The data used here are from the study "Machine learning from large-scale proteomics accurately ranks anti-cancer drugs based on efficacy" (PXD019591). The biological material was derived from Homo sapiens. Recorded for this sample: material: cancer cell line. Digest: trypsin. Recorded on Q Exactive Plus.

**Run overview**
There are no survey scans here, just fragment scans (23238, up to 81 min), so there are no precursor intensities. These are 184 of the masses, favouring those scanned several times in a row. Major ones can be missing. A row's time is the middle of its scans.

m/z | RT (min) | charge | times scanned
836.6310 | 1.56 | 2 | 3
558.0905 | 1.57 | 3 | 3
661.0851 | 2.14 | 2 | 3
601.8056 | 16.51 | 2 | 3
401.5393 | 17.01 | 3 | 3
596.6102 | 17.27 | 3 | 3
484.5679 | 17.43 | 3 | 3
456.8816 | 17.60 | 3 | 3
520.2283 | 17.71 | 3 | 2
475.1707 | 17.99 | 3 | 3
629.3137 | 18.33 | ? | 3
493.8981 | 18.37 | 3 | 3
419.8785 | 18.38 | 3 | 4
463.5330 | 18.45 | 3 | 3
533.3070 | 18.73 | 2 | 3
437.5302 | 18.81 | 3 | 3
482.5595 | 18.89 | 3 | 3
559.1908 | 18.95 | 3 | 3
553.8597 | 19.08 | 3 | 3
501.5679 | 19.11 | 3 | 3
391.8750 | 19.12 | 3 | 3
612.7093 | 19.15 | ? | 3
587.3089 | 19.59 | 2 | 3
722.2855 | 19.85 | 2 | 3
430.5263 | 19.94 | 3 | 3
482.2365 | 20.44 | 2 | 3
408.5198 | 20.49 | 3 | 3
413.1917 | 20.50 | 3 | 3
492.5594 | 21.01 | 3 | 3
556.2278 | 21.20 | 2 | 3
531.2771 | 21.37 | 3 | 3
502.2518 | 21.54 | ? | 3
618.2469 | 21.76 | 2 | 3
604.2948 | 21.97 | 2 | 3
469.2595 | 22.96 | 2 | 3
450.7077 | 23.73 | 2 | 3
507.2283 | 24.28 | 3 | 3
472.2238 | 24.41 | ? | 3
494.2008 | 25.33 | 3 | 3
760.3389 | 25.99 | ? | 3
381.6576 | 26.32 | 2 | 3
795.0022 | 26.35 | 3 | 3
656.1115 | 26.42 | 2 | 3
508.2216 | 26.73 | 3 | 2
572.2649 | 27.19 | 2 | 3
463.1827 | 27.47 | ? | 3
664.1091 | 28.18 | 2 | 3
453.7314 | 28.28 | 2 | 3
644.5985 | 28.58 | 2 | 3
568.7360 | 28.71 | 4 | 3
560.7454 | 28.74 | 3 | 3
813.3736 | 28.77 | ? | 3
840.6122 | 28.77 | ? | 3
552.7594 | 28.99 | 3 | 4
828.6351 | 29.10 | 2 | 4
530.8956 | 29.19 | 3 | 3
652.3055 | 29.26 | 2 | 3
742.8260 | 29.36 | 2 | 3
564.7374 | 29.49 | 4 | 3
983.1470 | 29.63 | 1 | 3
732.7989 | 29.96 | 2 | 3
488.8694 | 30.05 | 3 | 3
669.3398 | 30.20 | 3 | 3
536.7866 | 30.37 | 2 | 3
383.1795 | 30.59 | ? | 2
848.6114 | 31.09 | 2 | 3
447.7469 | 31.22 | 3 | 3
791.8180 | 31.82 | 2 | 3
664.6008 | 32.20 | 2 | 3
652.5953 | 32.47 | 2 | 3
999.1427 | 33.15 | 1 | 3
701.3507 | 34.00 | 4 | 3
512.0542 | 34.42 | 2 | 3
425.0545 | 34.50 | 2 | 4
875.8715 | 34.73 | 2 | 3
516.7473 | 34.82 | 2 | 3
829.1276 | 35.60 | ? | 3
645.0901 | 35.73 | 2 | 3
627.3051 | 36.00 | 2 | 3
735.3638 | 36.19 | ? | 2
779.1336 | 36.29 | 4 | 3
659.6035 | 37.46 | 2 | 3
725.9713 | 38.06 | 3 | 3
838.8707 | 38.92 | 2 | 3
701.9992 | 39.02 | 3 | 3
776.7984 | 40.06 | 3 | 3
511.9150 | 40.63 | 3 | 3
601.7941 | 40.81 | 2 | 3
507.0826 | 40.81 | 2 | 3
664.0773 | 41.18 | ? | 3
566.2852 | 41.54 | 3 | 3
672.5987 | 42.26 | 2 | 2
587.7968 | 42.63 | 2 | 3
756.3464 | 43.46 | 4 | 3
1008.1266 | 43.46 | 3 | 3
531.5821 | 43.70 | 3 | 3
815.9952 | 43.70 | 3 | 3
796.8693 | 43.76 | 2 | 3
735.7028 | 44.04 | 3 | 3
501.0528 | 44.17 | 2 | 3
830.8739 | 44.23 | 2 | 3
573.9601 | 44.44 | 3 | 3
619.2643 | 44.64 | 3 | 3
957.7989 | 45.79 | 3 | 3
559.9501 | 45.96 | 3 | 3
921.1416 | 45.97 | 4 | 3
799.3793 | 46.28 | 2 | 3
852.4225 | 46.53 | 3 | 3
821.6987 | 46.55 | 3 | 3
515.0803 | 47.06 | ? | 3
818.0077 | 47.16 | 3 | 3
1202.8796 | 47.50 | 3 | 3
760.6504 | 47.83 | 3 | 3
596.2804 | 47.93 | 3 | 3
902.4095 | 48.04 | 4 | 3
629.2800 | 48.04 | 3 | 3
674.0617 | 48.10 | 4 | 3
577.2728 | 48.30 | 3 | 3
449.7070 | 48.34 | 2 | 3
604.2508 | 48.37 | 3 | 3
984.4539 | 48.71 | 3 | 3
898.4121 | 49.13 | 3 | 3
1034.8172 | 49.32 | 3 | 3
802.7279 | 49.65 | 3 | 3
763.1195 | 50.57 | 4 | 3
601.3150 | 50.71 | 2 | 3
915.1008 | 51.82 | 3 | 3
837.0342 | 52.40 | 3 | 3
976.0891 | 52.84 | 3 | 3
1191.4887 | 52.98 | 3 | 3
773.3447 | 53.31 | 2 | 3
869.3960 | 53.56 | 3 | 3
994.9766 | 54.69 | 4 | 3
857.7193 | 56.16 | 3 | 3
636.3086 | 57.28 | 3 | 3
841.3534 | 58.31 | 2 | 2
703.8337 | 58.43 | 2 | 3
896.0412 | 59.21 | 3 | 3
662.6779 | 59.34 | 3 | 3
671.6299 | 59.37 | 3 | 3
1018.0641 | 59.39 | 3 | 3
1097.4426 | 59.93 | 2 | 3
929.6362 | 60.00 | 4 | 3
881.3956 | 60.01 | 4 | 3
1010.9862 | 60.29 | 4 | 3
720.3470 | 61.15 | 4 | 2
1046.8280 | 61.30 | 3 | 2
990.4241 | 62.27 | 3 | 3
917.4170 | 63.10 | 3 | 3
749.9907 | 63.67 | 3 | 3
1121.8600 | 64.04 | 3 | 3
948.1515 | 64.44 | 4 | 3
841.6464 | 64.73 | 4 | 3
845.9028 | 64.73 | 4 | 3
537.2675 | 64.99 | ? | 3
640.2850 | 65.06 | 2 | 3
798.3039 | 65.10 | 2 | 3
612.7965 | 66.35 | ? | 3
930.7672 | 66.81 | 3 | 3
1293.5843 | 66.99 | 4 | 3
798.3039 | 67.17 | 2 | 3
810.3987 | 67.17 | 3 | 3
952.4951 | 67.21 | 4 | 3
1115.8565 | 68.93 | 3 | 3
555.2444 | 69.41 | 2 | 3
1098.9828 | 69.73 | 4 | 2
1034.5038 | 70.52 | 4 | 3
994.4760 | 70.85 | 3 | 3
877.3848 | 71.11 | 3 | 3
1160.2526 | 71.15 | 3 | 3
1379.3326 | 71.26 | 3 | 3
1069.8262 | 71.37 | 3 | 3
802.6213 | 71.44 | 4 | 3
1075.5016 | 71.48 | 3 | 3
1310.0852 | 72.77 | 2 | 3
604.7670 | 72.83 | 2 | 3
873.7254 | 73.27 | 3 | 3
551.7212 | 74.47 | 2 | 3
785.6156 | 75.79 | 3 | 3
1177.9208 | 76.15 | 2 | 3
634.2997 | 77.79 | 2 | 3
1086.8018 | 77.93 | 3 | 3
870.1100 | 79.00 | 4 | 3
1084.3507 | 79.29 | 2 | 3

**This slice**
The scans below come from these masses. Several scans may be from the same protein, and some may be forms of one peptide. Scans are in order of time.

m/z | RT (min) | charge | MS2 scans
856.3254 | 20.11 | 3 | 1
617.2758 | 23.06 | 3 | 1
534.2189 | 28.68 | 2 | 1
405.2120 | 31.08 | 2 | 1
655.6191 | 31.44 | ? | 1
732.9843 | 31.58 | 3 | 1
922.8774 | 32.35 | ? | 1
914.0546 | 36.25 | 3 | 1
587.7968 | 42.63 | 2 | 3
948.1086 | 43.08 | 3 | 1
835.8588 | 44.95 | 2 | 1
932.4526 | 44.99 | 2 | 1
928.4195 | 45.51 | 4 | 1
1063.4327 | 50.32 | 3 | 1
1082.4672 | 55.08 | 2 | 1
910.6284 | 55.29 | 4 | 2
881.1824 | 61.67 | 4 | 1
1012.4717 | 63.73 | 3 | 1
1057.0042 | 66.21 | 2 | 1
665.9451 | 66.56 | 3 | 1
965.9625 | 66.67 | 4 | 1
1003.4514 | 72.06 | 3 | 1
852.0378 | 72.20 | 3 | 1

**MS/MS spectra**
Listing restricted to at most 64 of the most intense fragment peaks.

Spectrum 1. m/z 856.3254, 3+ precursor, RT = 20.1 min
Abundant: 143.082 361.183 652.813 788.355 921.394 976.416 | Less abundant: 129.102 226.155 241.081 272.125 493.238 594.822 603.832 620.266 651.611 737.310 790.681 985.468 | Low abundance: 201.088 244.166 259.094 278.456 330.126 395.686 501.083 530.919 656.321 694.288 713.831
Interpretation: none found

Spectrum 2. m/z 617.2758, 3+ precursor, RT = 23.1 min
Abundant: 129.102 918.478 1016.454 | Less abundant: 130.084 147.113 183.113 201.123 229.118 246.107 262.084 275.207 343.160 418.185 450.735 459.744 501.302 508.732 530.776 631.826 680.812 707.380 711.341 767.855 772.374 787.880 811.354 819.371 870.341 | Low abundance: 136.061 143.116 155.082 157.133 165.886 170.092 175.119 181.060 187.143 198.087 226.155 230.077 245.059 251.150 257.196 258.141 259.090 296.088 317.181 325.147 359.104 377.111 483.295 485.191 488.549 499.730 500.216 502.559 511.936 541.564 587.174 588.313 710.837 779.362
Interpretation: IDNM(+15.99)SSAVPNHS(+79.97)PEKK (confidence 0.99)
Assignments: 918.478 y8-H3PO4, 1016.454 y8, 129.102 y1-H2O, 459.744 y8-H3PO4++, 508.732 y8++, 229.118 b2, 501.302 y4, 147.113 y1, 631.826 y12-H3PO4++, 707.380 y6-H3PO4, 275.207 y2, 201.123 a2, 262.084 internal-NM(+15.99), 680.812 y12++, 811.354 y14++, 343.160 b3, 246.107 internal-SSA, 130.084 y1-NH3, 230.077 internal-DN, 500.216 y8-NH3++, 483.295 y4-H2O, 588.313 y11-H3PO4++, 377.111 internal-DNM(+15.99), 499.730 y8-H2O++, 257.196 y2-H2O, 325.147 b3-H2O

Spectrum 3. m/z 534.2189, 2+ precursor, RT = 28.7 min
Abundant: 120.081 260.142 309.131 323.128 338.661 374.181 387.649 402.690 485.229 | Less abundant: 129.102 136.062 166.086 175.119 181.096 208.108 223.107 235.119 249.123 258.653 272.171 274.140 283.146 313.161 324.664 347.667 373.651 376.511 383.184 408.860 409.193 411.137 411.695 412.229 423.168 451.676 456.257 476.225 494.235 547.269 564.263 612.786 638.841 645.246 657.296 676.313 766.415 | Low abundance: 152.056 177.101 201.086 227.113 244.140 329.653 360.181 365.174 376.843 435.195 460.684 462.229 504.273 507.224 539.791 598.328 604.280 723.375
Interpretation: SRS(+79.97)PHEAGF (confidence 0.98)
Assignments: 338.661 b6-H3PO4++, 387.649 b6++, 323.128 b5++, 374.181 b7-H3PO4++, 402.690 b8-H3PO4++, 485.229 parent-H3PO4++, 120.081 immonium F, 274.140 b5-H3PO4++, 313.161 b3-H3PO4, 166.086 y1, 223.107 y2, 411.137 b3, 547.269 b5-H3PO4, 423.168 b7++, 235.119 internal-PH, 645.246 b5, 451.676 b8++, 676.313 b6-H3PO4, 657.296 y6, 244.140 b2, 227.113 b2-NH3, 435.195 internal-PHEA, 201.086 internal-EA

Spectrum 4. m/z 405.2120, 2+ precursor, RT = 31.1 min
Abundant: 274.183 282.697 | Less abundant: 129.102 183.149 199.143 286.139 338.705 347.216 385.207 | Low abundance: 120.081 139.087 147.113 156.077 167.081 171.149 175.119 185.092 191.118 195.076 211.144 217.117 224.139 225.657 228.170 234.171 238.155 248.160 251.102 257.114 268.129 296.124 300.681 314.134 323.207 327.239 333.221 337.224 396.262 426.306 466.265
Interpretation: KVVVS(+79.97)PT (confidence 0.60)
Assignments: 286.139 y3-H3PO4, 385.207 y4-H3PO4, 217.117 y2, 211.144 b2-NH3, 327.239 b3, 228.170 b2, 426.306 b4

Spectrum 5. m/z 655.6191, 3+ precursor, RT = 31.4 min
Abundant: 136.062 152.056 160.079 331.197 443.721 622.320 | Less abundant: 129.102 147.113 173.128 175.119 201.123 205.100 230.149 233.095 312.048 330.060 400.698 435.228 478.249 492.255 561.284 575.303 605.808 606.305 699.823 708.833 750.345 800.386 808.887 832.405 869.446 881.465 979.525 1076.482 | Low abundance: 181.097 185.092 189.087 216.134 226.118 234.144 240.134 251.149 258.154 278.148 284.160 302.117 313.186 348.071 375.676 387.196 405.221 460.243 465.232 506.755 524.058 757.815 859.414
Interpretation: MTSLETKTS(+79.97)DTETEPSK (confidence 0.40) or MTSLETKTSDT(+79.97)ETEPSK (confidence 0.30) or MTSLETKT(+79.97)SDTETEPSK (confidence 0.10)
The site of the modification is ambiguous.
Assignments for the leading candidate: 331.197 y3, 129.102 y1-H2O, 205.100 a2, 1076.482 b10-H3PO4, 233.095 b2, 561.284 y5, 147.113 y1, 234.144 y2, 757.815 y13-H2O++, 302.117 b3-H2O, 460.243 y4, 313.186 y3-H2O, 216.134 y2-H2O, 387.196 b7-H2O++

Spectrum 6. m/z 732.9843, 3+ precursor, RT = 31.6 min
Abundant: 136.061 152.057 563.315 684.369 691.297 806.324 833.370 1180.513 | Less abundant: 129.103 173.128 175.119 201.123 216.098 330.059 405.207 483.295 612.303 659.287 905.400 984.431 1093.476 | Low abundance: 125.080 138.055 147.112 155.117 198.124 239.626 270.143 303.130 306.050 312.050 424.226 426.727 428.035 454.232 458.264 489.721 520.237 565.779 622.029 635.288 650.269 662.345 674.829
Interpretation: LSSQSS(+79.97)PIHSSTVDGNDTER (confidence 0.60) or LSSQS(+79.97)SPIHSSTVDGNDTER (confidence 0.20) or LSS(+79.97)QSSPIHSSTVDGNDTER (confidence 0.15)
The site of the modification is ambiguous.
Assignments for the leading candidate: 1180.513 y11, 806.324 y7, 691.297 y6, 173.128 a2, 1093.476 y10, 659.287 y12++, 201.123 b2, 905.400 y8, 405.207 y3, 175.119 y1, 270.143 b3-H2O, 650.269 y12-H2O++, 520.237 y4, 303.130 internal-SSQ

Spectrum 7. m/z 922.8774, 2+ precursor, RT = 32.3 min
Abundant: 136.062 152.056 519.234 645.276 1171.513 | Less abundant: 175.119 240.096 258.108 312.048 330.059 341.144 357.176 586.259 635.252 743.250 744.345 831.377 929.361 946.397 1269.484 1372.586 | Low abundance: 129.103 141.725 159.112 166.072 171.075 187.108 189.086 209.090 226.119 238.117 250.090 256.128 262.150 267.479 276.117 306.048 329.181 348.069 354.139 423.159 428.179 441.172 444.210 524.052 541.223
Interpretation: TSSVSNPQDSVGS(+79.97)PC(+57.02)SR (confidence 0.99)
Assignments: 1171.513 y11-H3PO4, 519.234 y4, 645.276 y6-H3PO4, 1269.484 y11, 258.108 b3-H2O, 831.377 y8-H3PO4, 946.397 y9-H3PO4, 586.259 y11-H3PO4++, 1372.586 y13-H3PO4, 341.144 internal-PQD, 929.361 y8, 357.176 b4-H2O, 744.345 y7-H3PO4, 743.250 y6, 635.252 y11++, 175.119 y1, 226.119 internal-PQ, 189.086 b2, 187.108 internal-SV, 159.112 internal-SV-CO, 444.210 b5-H2O, 428.179 internal-PQDS, 171.075 b2-H2O, 276.117 b3, 262.150 y2

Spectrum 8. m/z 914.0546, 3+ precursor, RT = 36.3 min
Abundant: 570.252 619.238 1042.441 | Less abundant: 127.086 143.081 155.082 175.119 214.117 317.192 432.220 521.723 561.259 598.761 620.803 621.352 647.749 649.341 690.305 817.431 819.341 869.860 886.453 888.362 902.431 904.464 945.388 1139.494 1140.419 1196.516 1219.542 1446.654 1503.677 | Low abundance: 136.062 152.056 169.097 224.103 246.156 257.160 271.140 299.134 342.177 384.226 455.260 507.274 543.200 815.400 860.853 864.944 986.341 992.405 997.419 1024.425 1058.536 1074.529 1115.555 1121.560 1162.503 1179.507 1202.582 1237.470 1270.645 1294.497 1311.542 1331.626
Interpretation: AAAAGLGHPASPGGSEDGPPGS(+79.97)EEEDAAR (confidence 0.99)
Assignments: 570.252 y11-H3PO4++, 619.238 y11++, 1042.441 y10-H3PO4, 945.388 y9-H3PO4, 1503.677 b18, 904.464 b11, 649.341 b8, 1196.516 y12-H3PO4, 317.192 y3, 521.723 y10-H3PO4++, 1140.419 y10, 214.117 b3, 1139.494 y11-H3PO4, 598.761 y12-H3PO4++, 886.453 b11-H2O, 869.860 y18-H3PO4++, 143.081 b2, 561.259 y5, 1446.654 b17, 690.305 y6, 647.749 y12++, 888.362 y8-H3PO4, 155.082 internal-PG, 819.341 y7, 175.119 y1, 817.431 b10, 432.220 y4, 127.086 internal-PG-CO, 1311.542 y13-H3PO4, 543.200 internal-PGGSED, 1115.555 b14, 169.097 internal-PA, 1179.507 y25-H3PO4++, 1294.497 y12, 1331.626 b16, 1202.582 b15, 246.156 y2, 997.419 y21-H3PO4++, 986.341 y8, 1058.536 b13, 1237.470 y11, 342.177 b5, 271.140 internal-AAAG, 299.134 internal-SPGG, 455.260 b6

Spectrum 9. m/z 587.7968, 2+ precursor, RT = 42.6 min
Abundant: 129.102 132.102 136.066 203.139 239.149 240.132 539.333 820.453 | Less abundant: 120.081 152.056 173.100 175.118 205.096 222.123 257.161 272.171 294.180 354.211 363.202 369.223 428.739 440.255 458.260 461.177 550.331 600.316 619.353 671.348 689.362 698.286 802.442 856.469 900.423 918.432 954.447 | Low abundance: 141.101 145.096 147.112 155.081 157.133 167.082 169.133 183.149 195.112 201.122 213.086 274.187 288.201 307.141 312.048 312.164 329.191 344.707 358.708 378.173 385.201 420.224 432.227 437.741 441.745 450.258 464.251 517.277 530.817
Interpretation: KQPPVS(+79.97)PGTAL (confidence 0.99)
Assignments: 239.149 b2-H2O, 820.453 y9-H3PO4, 240.132 b2-NH3, 132.102 y1, 203.139 y2, 257.161 b2, 900.423 y9-H2O, 918.432 y9, 294.180 internal-PPV, 954.447 b9-H2O, 458.260 y5, 619.353 b6-H3PO4, 550.331 b5, 461.177 internal-PPVS(+79.97), 354.211 b3, 437.741 b9-H3PO4++, 358.708 b7-H3PO4++

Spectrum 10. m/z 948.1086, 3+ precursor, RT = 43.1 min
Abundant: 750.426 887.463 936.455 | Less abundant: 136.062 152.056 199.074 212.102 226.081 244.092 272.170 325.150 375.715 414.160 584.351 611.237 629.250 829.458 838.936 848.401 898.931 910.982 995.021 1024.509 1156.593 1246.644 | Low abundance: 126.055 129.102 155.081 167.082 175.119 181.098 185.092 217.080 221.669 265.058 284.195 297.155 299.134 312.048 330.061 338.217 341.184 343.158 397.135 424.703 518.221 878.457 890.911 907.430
Interpretation: ENVPNSDSQPPPSC(+57.02)LTTAVPS(+79.97)PSKPR (confidence 0.90)
Assignments: 887.463 y17-H3PO4++, 936.455 y17++, 750.426 y7-H3PO4, 244.092 b2, 848.401 y7, 629.250 internal-PNSDSQ, 584.351 y5, 272.170 y2, 838.936 y16-H3PO4++, 995.021 y19-H3PO4++, 414.160 internal-PNSD, 375.715 y7-H3PO4++, 212.102 internal-PN, 226.081 b2-H2O, 325.150 b3-H2O, 175.119 y1, 424.703 y7++, 299.134 internal-PNS, 265.058 internal-PS(+79.97), 167.082 internal-PS-H2O, 343.158 b3, 185.092 internal-PS

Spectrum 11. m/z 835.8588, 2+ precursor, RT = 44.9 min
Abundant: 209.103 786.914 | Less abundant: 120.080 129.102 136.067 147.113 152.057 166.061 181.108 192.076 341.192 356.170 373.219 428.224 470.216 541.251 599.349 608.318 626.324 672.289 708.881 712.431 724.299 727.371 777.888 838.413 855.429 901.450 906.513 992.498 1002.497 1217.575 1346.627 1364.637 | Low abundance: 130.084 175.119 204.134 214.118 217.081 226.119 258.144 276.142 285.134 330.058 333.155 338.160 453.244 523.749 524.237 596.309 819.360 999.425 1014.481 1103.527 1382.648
Interpretation: AHFNAMFQPSS(+79.97)PTR (confidence 0.90) or AHFNAMFQPS(+79.97)SPTR (confidence 0.10)
The site of the modification is ambiguous.
Assignments for the leading candidate: 209.103 b2, 356.170 b3, 1364.637 y12-H3PO4, 373.219 y3, 120.080 immonium F, 626.324 y6-H3PO4, 1217.575 y11-H3PO4, 541.251 b5, 901.450 y8-H3PO4, 724.299 y6, 181.108 a2, 470.216 b4, 672.289 b6, 819.360 b7, 1103.527 y10-H3PO4, 338.160 b3-H2O, 175.119 y1, 999.425 y8, 333.155 internal-FNA, 285.134 internal-HF, 226.119 internal-QP

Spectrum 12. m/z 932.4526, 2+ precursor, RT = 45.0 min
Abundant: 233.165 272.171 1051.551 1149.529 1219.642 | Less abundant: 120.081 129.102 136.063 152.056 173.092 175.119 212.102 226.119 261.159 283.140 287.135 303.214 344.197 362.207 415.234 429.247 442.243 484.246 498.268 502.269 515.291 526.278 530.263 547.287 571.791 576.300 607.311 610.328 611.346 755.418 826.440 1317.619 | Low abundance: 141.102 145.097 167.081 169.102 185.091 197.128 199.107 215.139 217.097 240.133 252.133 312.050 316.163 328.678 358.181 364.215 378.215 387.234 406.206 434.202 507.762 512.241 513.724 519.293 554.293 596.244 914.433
Interpretation: FITANPAPQSQLS(+79.97)PNAK (confidence 0.99)
Assignments: 1219.642 y12-H3PO4, 1051.551 y10-H3PO4, 233.165 a2, 1149.529 y10, 429.247 y4, 1317.619 y12, 526.278 y10-H3PO4++, 344.197 b3-H2O, 287.135 internal-TAN, 120.081 immonium F, 261.159 b2, 826.440 y8-H3PO4, 362.207 b3, 173.092 internal-TA, 226.119 internal-PQ, 415.234 b4-H2O, 498.268 y5-H3PO4, 530.263 b5-NH3, 212.102 internal-NP, 129.102 y1-H2O, 611.346 y6-H3PO4, 547.287 b5, 283.140 internal-ANP, 610.328 y12-H3PO4++, 596.244 y5, 554.293 internal-PQSQL, 197.128 internal-IT-H2O, 519.293 a5, 145.097 internal-TA-CO, 215.139 internal-IT

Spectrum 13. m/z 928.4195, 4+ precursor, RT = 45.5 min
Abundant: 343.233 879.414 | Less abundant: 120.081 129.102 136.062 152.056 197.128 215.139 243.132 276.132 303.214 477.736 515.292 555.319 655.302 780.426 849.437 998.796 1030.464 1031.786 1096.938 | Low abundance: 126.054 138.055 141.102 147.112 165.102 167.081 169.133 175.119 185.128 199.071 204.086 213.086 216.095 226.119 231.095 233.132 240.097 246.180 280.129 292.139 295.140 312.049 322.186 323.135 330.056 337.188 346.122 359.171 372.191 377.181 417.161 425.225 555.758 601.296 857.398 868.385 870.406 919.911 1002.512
Interpretation: ELFQTPGHTEESMTDDKITEVSC(+57.02)KS(+79.97)PQPDPVK (confidence 0.90)
Assignments: 343.233 y3, 215.139 a2, 780.426 y7, 120.081 immonium F, 129.102 y1-H2O, 1030.464 b18++, 243.132 b2, 555.319 y5, 849.437 y8-H3PO4, 147.112 y1, 372.191 b3-H2O, 601.296 b5-H2O, 377.181 internal-FQT, 425.225 y8-H3PO4++, 346.122 internal-EES, 246.180 y2, 359.171 y9+++, 292.139 internal-PGH

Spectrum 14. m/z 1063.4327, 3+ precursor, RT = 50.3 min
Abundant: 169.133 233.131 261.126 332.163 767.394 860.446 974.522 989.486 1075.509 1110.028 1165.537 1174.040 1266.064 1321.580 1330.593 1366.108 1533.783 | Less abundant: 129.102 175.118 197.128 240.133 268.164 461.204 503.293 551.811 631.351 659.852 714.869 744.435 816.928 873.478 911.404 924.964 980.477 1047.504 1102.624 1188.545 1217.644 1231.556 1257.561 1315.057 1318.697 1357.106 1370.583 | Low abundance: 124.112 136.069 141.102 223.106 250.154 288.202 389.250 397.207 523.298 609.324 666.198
Interpretation: M(+15.99)LAES(+79.97)DES(+79.97)GDEESVSQTDKTELQNTLR (confidence 0.99)
Assignments: 233.131 a2, 767.394 y13++, 261.126 b2, 332.163 b3, 989.486 y17++, 974.522 y8, 1533.783 y13, 860.446 y15++, 1110.028 y20-H3PO4++, 1075.509 y19++, 744.435 y6, 873.478 y7, 1102.624 y9, 1318.697 y11, 924.964 y16++, 631.351 y5, 980.477 y17-H2O++, 197.128 b2-CH4SO, 1217.644 y10, 268.164 b3-CH4SO, 551.811 y9++, 175.118 y1, 816.928 y14++, 503.293 y4, 659.852 y11++, 714.869 y12-H2O++, 461.204 b4, 609.324 y10++, 397.207 b4-CH4SO, 389.250 y3, 288.202 y2

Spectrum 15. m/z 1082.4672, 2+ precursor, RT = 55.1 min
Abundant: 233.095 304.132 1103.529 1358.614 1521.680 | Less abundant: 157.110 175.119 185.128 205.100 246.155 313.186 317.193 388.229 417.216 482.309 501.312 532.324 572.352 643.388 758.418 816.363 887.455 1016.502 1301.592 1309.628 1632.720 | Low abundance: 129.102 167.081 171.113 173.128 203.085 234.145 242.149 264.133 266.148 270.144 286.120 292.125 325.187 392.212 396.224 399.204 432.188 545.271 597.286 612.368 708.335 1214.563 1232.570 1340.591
Interpretation: TMALQYGS(+79.97)ESEEDAALAAAR (confidence 0.99)
Assignments: 1358.614 y14-H3PO4, 1521.680 y15-H3PO4, 304.132 b3, 1103.529 y11, 233.095 b2, 388.229 y4, 643.388 y7, 887.455 y9, 317.193 y3, 1016.502 y10, 758.418 y8, 572.352 y6, 501.312 y5, 1301.592 y13-H3PO4, 175.119 y1, 417.216 b4, 205.100 a2, 185.128 internal-AL, 313.186 internal-ALQ, 246.155 y2, 242.149 internal-LQ, 1232.570 y12, 1214.563 y12-H2O, 545.271 b5, 286.120 b3-H2O, 708.335 b6, 399.204 b4-H2O, 203.085 internal-MA

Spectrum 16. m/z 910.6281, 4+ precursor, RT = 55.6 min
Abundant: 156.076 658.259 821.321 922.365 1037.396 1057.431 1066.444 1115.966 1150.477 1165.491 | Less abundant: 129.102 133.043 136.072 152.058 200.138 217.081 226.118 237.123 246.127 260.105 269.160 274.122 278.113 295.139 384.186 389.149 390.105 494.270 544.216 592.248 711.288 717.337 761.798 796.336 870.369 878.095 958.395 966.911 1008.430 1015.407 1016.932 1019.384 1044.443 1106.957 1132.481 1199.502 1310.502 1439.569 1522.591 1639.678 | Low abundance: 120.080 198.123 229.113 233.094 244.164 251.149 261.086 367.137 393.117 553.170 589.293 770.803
Interpretation: none found

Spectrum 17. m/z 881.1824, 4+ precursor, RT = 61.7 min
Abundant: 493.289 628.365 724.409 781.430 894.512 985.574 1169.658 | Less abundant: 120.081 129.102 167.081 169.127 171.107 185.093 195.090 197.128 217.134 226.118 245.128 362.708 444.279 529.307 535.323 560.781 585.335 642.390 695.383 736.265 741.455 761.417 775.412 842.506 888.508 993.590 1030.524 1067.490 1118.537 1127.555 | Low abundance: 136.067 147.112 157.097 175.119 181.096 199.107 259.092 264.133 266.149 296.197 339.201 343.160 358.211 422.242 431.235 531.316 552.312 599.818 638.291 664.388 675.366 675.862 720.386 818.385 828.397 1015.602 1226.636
Interpretation: ESS(+79.97)VDRPTFLDKDGGLVEEPTPSPFLPSPSLK (confidence 0.40) or ES(+79.97)SVDRPTFLDKDGGLVEEPTPSPFLPSPSLK (confidence 0.40)
The site of the modification is ambiguous.
Assignments for the leading candidate: 628.365 y6, 493.289 y9++, 985.574 y9, 1169.658 y11, 741.455 y7, 444.279 y4, 585.335 y11++, 888.508 y8, 129.102 y1-H2O, 736.265 b6-H2O, 120.081 immonium F, 675.862 y13-NH3++, 675.366 y13-H2O++, 358.211 internal-PFL, 147.112 y1, 531.316 y5, 343.160 internal-DGGL

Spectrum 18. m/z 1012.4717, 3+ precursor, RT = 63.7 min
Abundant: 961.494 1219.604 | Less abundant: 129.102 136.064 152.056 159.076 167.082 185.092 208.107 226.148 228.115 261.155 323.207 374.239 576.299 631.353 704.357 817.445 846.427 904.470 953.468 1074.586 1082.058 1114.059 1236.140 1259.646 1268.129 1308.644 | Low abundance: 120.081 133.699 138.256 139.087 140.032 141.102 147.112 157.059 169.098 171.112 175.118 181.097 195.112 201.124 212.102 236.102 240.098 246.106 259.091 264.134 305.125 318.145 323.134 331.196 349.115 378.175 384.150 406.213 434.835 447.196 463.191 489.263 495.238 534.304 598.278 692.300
Interpretation: TGSSS(+79.97)PPGGPPKPGSQLDSM(+15.99)LGSLQSDLNK (confidence 0.70) or TGSS(+79.97)SPPGGPPKPGSQLDSM(+15.99)LGSLQSDLNK (confidence 0.15)
The site of the modification is ambiguous.
Assignments for the leading candidate: 961.494 y9, 1074.586 y10, 576.299 y5, 904.470 y8, 323.207 internal-PPK, 1308.644 y12, 374.239 y3, 953.468 y18++, 129.102 y1-H2O, 261.155 y2, 704.357 y6, 159.076 b2, 1259.646 y25-H2O++, 817.445 y7, 147.112 y1, 534.304 internal-PGGPPK, 246.106 b3, 318.145 internal-M(+15.99)LG, 489.263 y4, 212.102 internal-PGG

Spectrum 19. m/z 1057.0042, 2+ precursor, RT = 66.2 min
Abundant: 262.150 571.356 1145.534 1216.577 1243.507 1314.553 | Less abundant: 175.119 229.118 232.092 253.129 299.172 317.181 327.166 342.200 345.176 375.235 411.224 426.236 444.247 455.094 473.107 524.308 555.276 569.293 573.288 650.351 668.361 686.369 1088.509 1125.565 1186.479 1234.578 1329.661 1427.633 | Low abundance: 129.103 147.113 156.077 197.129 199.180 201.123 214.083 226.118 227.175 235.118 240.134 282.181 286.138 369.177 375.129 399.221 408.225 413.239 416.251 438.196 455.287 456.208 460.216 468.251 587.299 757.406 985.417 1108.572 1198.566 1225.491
Interpretation: SGSIVELIAGGGSSC(+57.02)S(+79.97)PVLSR (confidence 0.85) or SGSIVELIAGGGSS(+79.97)C(+57.02)SPVLSR (confidence 0.10)
The site of the modification is ambiguous.
Assignments for the leading candidate: 571.356 y5, 1216.577 y13-H3PO4, 1145.534 y12-H3PO4, 1243.507 y12, 1314.553 y13, 262.150 y2, 668.361 b7-H2O, 327.166 b4-H2O, 555.276 b6-H2O, 1329.661 y14-H3PO4, 686.369 b7, 375.235 y3, 1088.509 y11-H3PO4, 345.176 b4, 1427.633 y14, 342.200 internal-IVE, 426.236 b5-H2O, 175.119 y1, 229.118 internal-VE, 573.288 b6, 232.092 b3, 299.172 internal-IAGG, 317.181 a4, 444.247 b5, 1225.491 y12-H2O, 201.123 internal-SI, 985.417 y8, 455.287 internal-IVEL, 416.251 a5, 227.175 internal-LI, 214.083 b3-H2O, 199.180 internal-LI-CO, 197.129 internal-PV

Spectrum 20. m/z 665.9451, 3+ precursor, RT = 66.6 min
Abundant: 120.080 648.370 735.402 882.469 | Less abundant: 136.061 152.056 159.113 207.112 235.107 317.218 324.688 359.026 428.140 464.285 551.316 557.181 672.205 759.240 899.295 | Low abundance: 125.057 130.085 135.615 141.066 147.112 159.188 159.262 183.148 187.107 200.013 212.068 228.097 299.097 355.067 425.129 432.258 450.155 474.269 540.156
Interpretation: DS(+79.97)NEEDSASVFSPSFGLK (confidence 0.95)
Assignments: 882.469 y8, 648.370 y6, 120.080 immonium F, 735.402 y7, 557.181 b5-H3PO4, 324.688 y6++, 464.285 y4, 672.205 b6-H3PO4, 551.316 y5, 207.112 internal-FS-CO, 428.140 b4-H3PO4, 317.218 y3, 759.240 b7-H3PO4, 159.113 y3++, 235.107 internal-FS, 147.112 y1, 187.107 internal-SV, 299.097 b3-H3PO4, 130.085 y1-NH3

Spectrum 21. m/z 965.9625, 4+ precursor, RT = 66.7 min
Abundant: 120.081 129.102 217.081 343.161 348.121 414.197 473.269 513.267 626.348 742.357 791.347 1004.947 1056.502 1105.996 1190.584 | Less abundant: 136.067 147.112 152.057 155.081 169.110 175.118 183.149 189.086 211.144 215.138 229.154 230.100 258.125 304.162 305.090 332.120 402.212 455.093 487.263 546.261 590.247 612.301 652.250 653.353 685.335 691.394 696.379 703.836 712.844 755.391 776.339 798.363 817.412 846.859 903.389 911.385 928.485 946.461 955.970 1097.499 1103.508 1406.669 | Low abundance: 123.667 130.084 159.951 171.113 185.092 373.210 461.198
Interpretation: SEMIEKPLFDFSLITTGIQEPQTDETRNS(+79.97)PTQK (confidence 0.70) or SEMIEKPLFDFSLITTGIQEPQT(+79.97)DETRNSPTQK (confidence 0.10) or SEMIEKPLFDFSLITTGIQEPQTDET(+79.97)RNSPTQK (confidence 0.10)
The site of the modification is ambiguous.
Assignments for the leading candidate: 120.081 immonium F, 742.357 y13-H3PO4++, 217.081 b2, 473.269 y4, 1004.947 y17++, 348.121 b3, 129.102 y1-H2O, 791.347 y13++, 1190.584 b10, 1105.996 y19++, 955.970 y17-H3PO4++, 911.385 y15-NH3++, 1406.669 b12-H2O, 703.836 b12-H2O++, 817.412 b14-NH3++, 846.859 y14-H2O++, 211.144 internal-PL, 928.485 b8, 712.844 b12++, 215.138 internal-IT, 798.363 b7-NH3, 183.149 internal-PL-CO, 590.247 b5, 147.112 y1, 189.086 a2, 373.210 internal-ITTG, 130.084 y1-NH3, 171.113 internal-GI

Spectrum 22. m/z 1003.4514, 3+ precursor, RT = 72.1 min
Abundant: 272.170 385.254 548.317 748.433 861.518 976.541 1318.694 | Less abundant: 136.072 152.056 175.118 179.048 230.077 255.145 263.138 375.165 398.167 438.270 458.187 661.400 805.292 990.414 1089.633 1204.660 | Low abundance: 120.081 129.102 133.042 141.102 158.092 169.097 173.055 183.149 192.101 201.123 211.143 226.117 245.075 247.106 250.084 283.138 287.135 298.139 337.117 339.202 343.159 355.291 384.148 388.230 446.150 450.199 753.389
Interpretation: YTQGTGGDEVDDSVS(+79.97)VNDIDLSLYIPR (confidence 0.35) or YTQGTGGDEVDDS(+79.97)VSVNDIDLSLYIPR (confidence 0.25) or YTQGT(+79.97)GGDEVDDSVSVNDIDLSLYIPR (confidence 0.25) or YT(+79.97)QGTGGDEVDDSVSVNDIDLSLYIPR (confidence 0.05)
The site of the modification is ambiguous.
Assignments for the leading candidate: 976.541 y8, 272.170 y2, 748.433 y6, 1318.694 y11, 861.518 y7, 548.317 y4, 385.254 y3, 661.400 y5, 1089.633 y9, 1204.660 y10, 175.118 y1, 255.145 y2-NH3, 990.414 b10-H2O, 230.077 internal-ND, 458.187 internal-NDID, 375.165 b3-H2O, 201.123 internal-LS, 343.159 internal-NDI, 450.199 b4, 247.106 b2-H2O, 183.149 internal-IP-CO, 173.055 internal-GD, 211.143 internal-IP, 245.075 internal-DE, 287.135 internal-TQG, 158.092 y1-NH3

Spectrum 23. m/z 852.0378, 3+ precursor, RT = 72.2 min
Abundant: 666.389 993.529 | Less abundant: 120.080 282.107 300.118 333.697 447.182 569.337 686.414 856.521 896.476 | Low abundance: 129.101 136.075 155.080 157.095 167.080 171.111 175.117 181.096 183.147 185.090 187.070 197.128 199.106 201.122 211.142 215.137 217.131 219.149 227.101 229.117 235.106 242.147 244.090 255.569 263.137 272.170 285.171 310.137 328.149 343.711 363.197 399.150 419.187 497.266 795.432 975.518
Interpretation: DQDSDVDIFPS(+79.97)DFPTEPPSLPR (confidence 0.65) or DQDS(+79.97)DVDIFPSDFPTEPPSLPR (confidence 0.25)
The site of the modification is ambiguous.
Assignments for the leading candidate: 666.389 y6, 993.529 y9, 120.080 immonium F, 333.697 y6++, 569.337 y5, 896.476 y8, 497.266 y9++, 310.137 internal-PTE-H2O, 272.170 y2, 227.101 internal-EP, 795.432 y7, 175.117 y1, 244.090 b2, 199.106 internal-PT, 185.090 internal-PS, 975.518 y9-H2O, 181.096 internal-PT-H2O, 171.111 internal-PT-CO, 183.147 internal-LP-CO, 211.142 internal-LP, 285.171 y5++, 328.149 internal-PTE, 167.080 internal-PS-H2O, 201.122 internal-SL, 229.117 internal-DI, 157.095 internal-PS-CO

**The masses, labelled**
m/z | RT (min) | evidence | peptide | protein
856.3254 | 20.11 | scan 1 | unassigned | -
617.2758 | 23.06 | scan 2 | IDNM(+15.99)SSAVPNHS(+79.97)PEKK | ARFGAP2
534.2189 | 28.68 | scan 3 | SRS(+79.97)PHEAGF | RBM12
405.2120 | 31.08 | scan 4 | KVVVS(+79.97)PT (uncertain) | NCL, if the peptide is right
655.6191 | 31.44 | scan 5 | MTSLETKTS(+79.97)DTETEPSK (only a guess) | MKI67, if the peptide is right
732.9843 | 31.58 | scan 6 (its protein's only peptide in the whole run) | LSSQSS(+79.97)PIHSSTVDGNDTER (site uncertain) | ZGRF1 (rests on one peptide)
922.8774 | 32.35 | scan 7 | TSSVSNPQDSVGS(+79.97)PC(+57.02)SR | PXN
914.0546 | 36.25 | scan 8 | AAAAGLGHPASPGGSEDGPPGS(+79.97)EEEDAAR | ARID3A
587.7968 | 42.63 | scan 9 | KQPPVS(+79.97)PGTAL | HMGA1
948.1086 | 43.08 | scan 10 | ENVPNSDSQPPPSC(+57.02)LTTAVPS(+79.97)PSKPR | SLX4
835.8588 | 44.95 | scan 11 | AHFNAMFQPSS(+79.97)PTR (site uncertain) | GTF3C2
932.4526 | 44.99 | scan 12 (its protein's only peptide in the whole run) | FITANPAPQSQLS(+79.97)PNAK | TOB2 (rests on one peptide)
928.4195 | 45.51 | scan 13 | ELFQTPGHTEESMTDDKITEVSC(+57.02)KS(+79.97)PQPDPVK | MKI67
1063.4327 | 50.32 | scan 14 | M(+15.99)LAES(+79.97)DES(+79.97)GDEESVSQTDKTELQNTLR | OSBP
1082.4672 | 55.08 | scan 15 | TMALQYGS(+79.97)ESEEDAALAAAR | PBRM1
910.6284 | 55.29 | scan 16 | unassigned | -
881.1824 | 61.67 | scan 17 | ESS(+79.97)VDRPTFLDKDGGLVEEPTPSPFLPSPSLK (site uncertain) | TNRC6C
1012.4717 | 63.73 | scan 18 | TGSSS(+79.97)PPGGPPKPGSQLDSM(+15.99)LGSLQSDLNK (uncertain) | PXN, if the peptide is right
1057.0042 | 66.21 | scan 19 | SGSIVELIAGGGSSC(+57.02)S(+79.97)PVLSR (site uncertain) | HTT
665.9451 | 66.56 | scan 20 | DS(+79.97)NEEDSASVFSPSFGLK | TOP2B
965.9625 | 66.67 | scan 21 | SEMIEKPLFDFSLITTGIQEPQTDETRNS(+79.97)PTQK (site uncertain) | ZNF106
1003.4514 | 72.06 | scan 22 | YTQGTGGDEVDDSVS(+79.97)VNDIDLSLYIPR (site uncertain) | ZC3H15
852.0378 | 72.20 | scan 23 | DQDSDVDIFPS(+79.97)DFPTEPPSLPR (site uncertain) | TOP2B

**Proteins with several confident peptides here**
- Scans 20 and 23: 2 peptides of DNA topoisomerase 2-beta (TOP2B, Q02880). These scans cover residues 1465-1482 and 1578-1599 of its 1626 residues.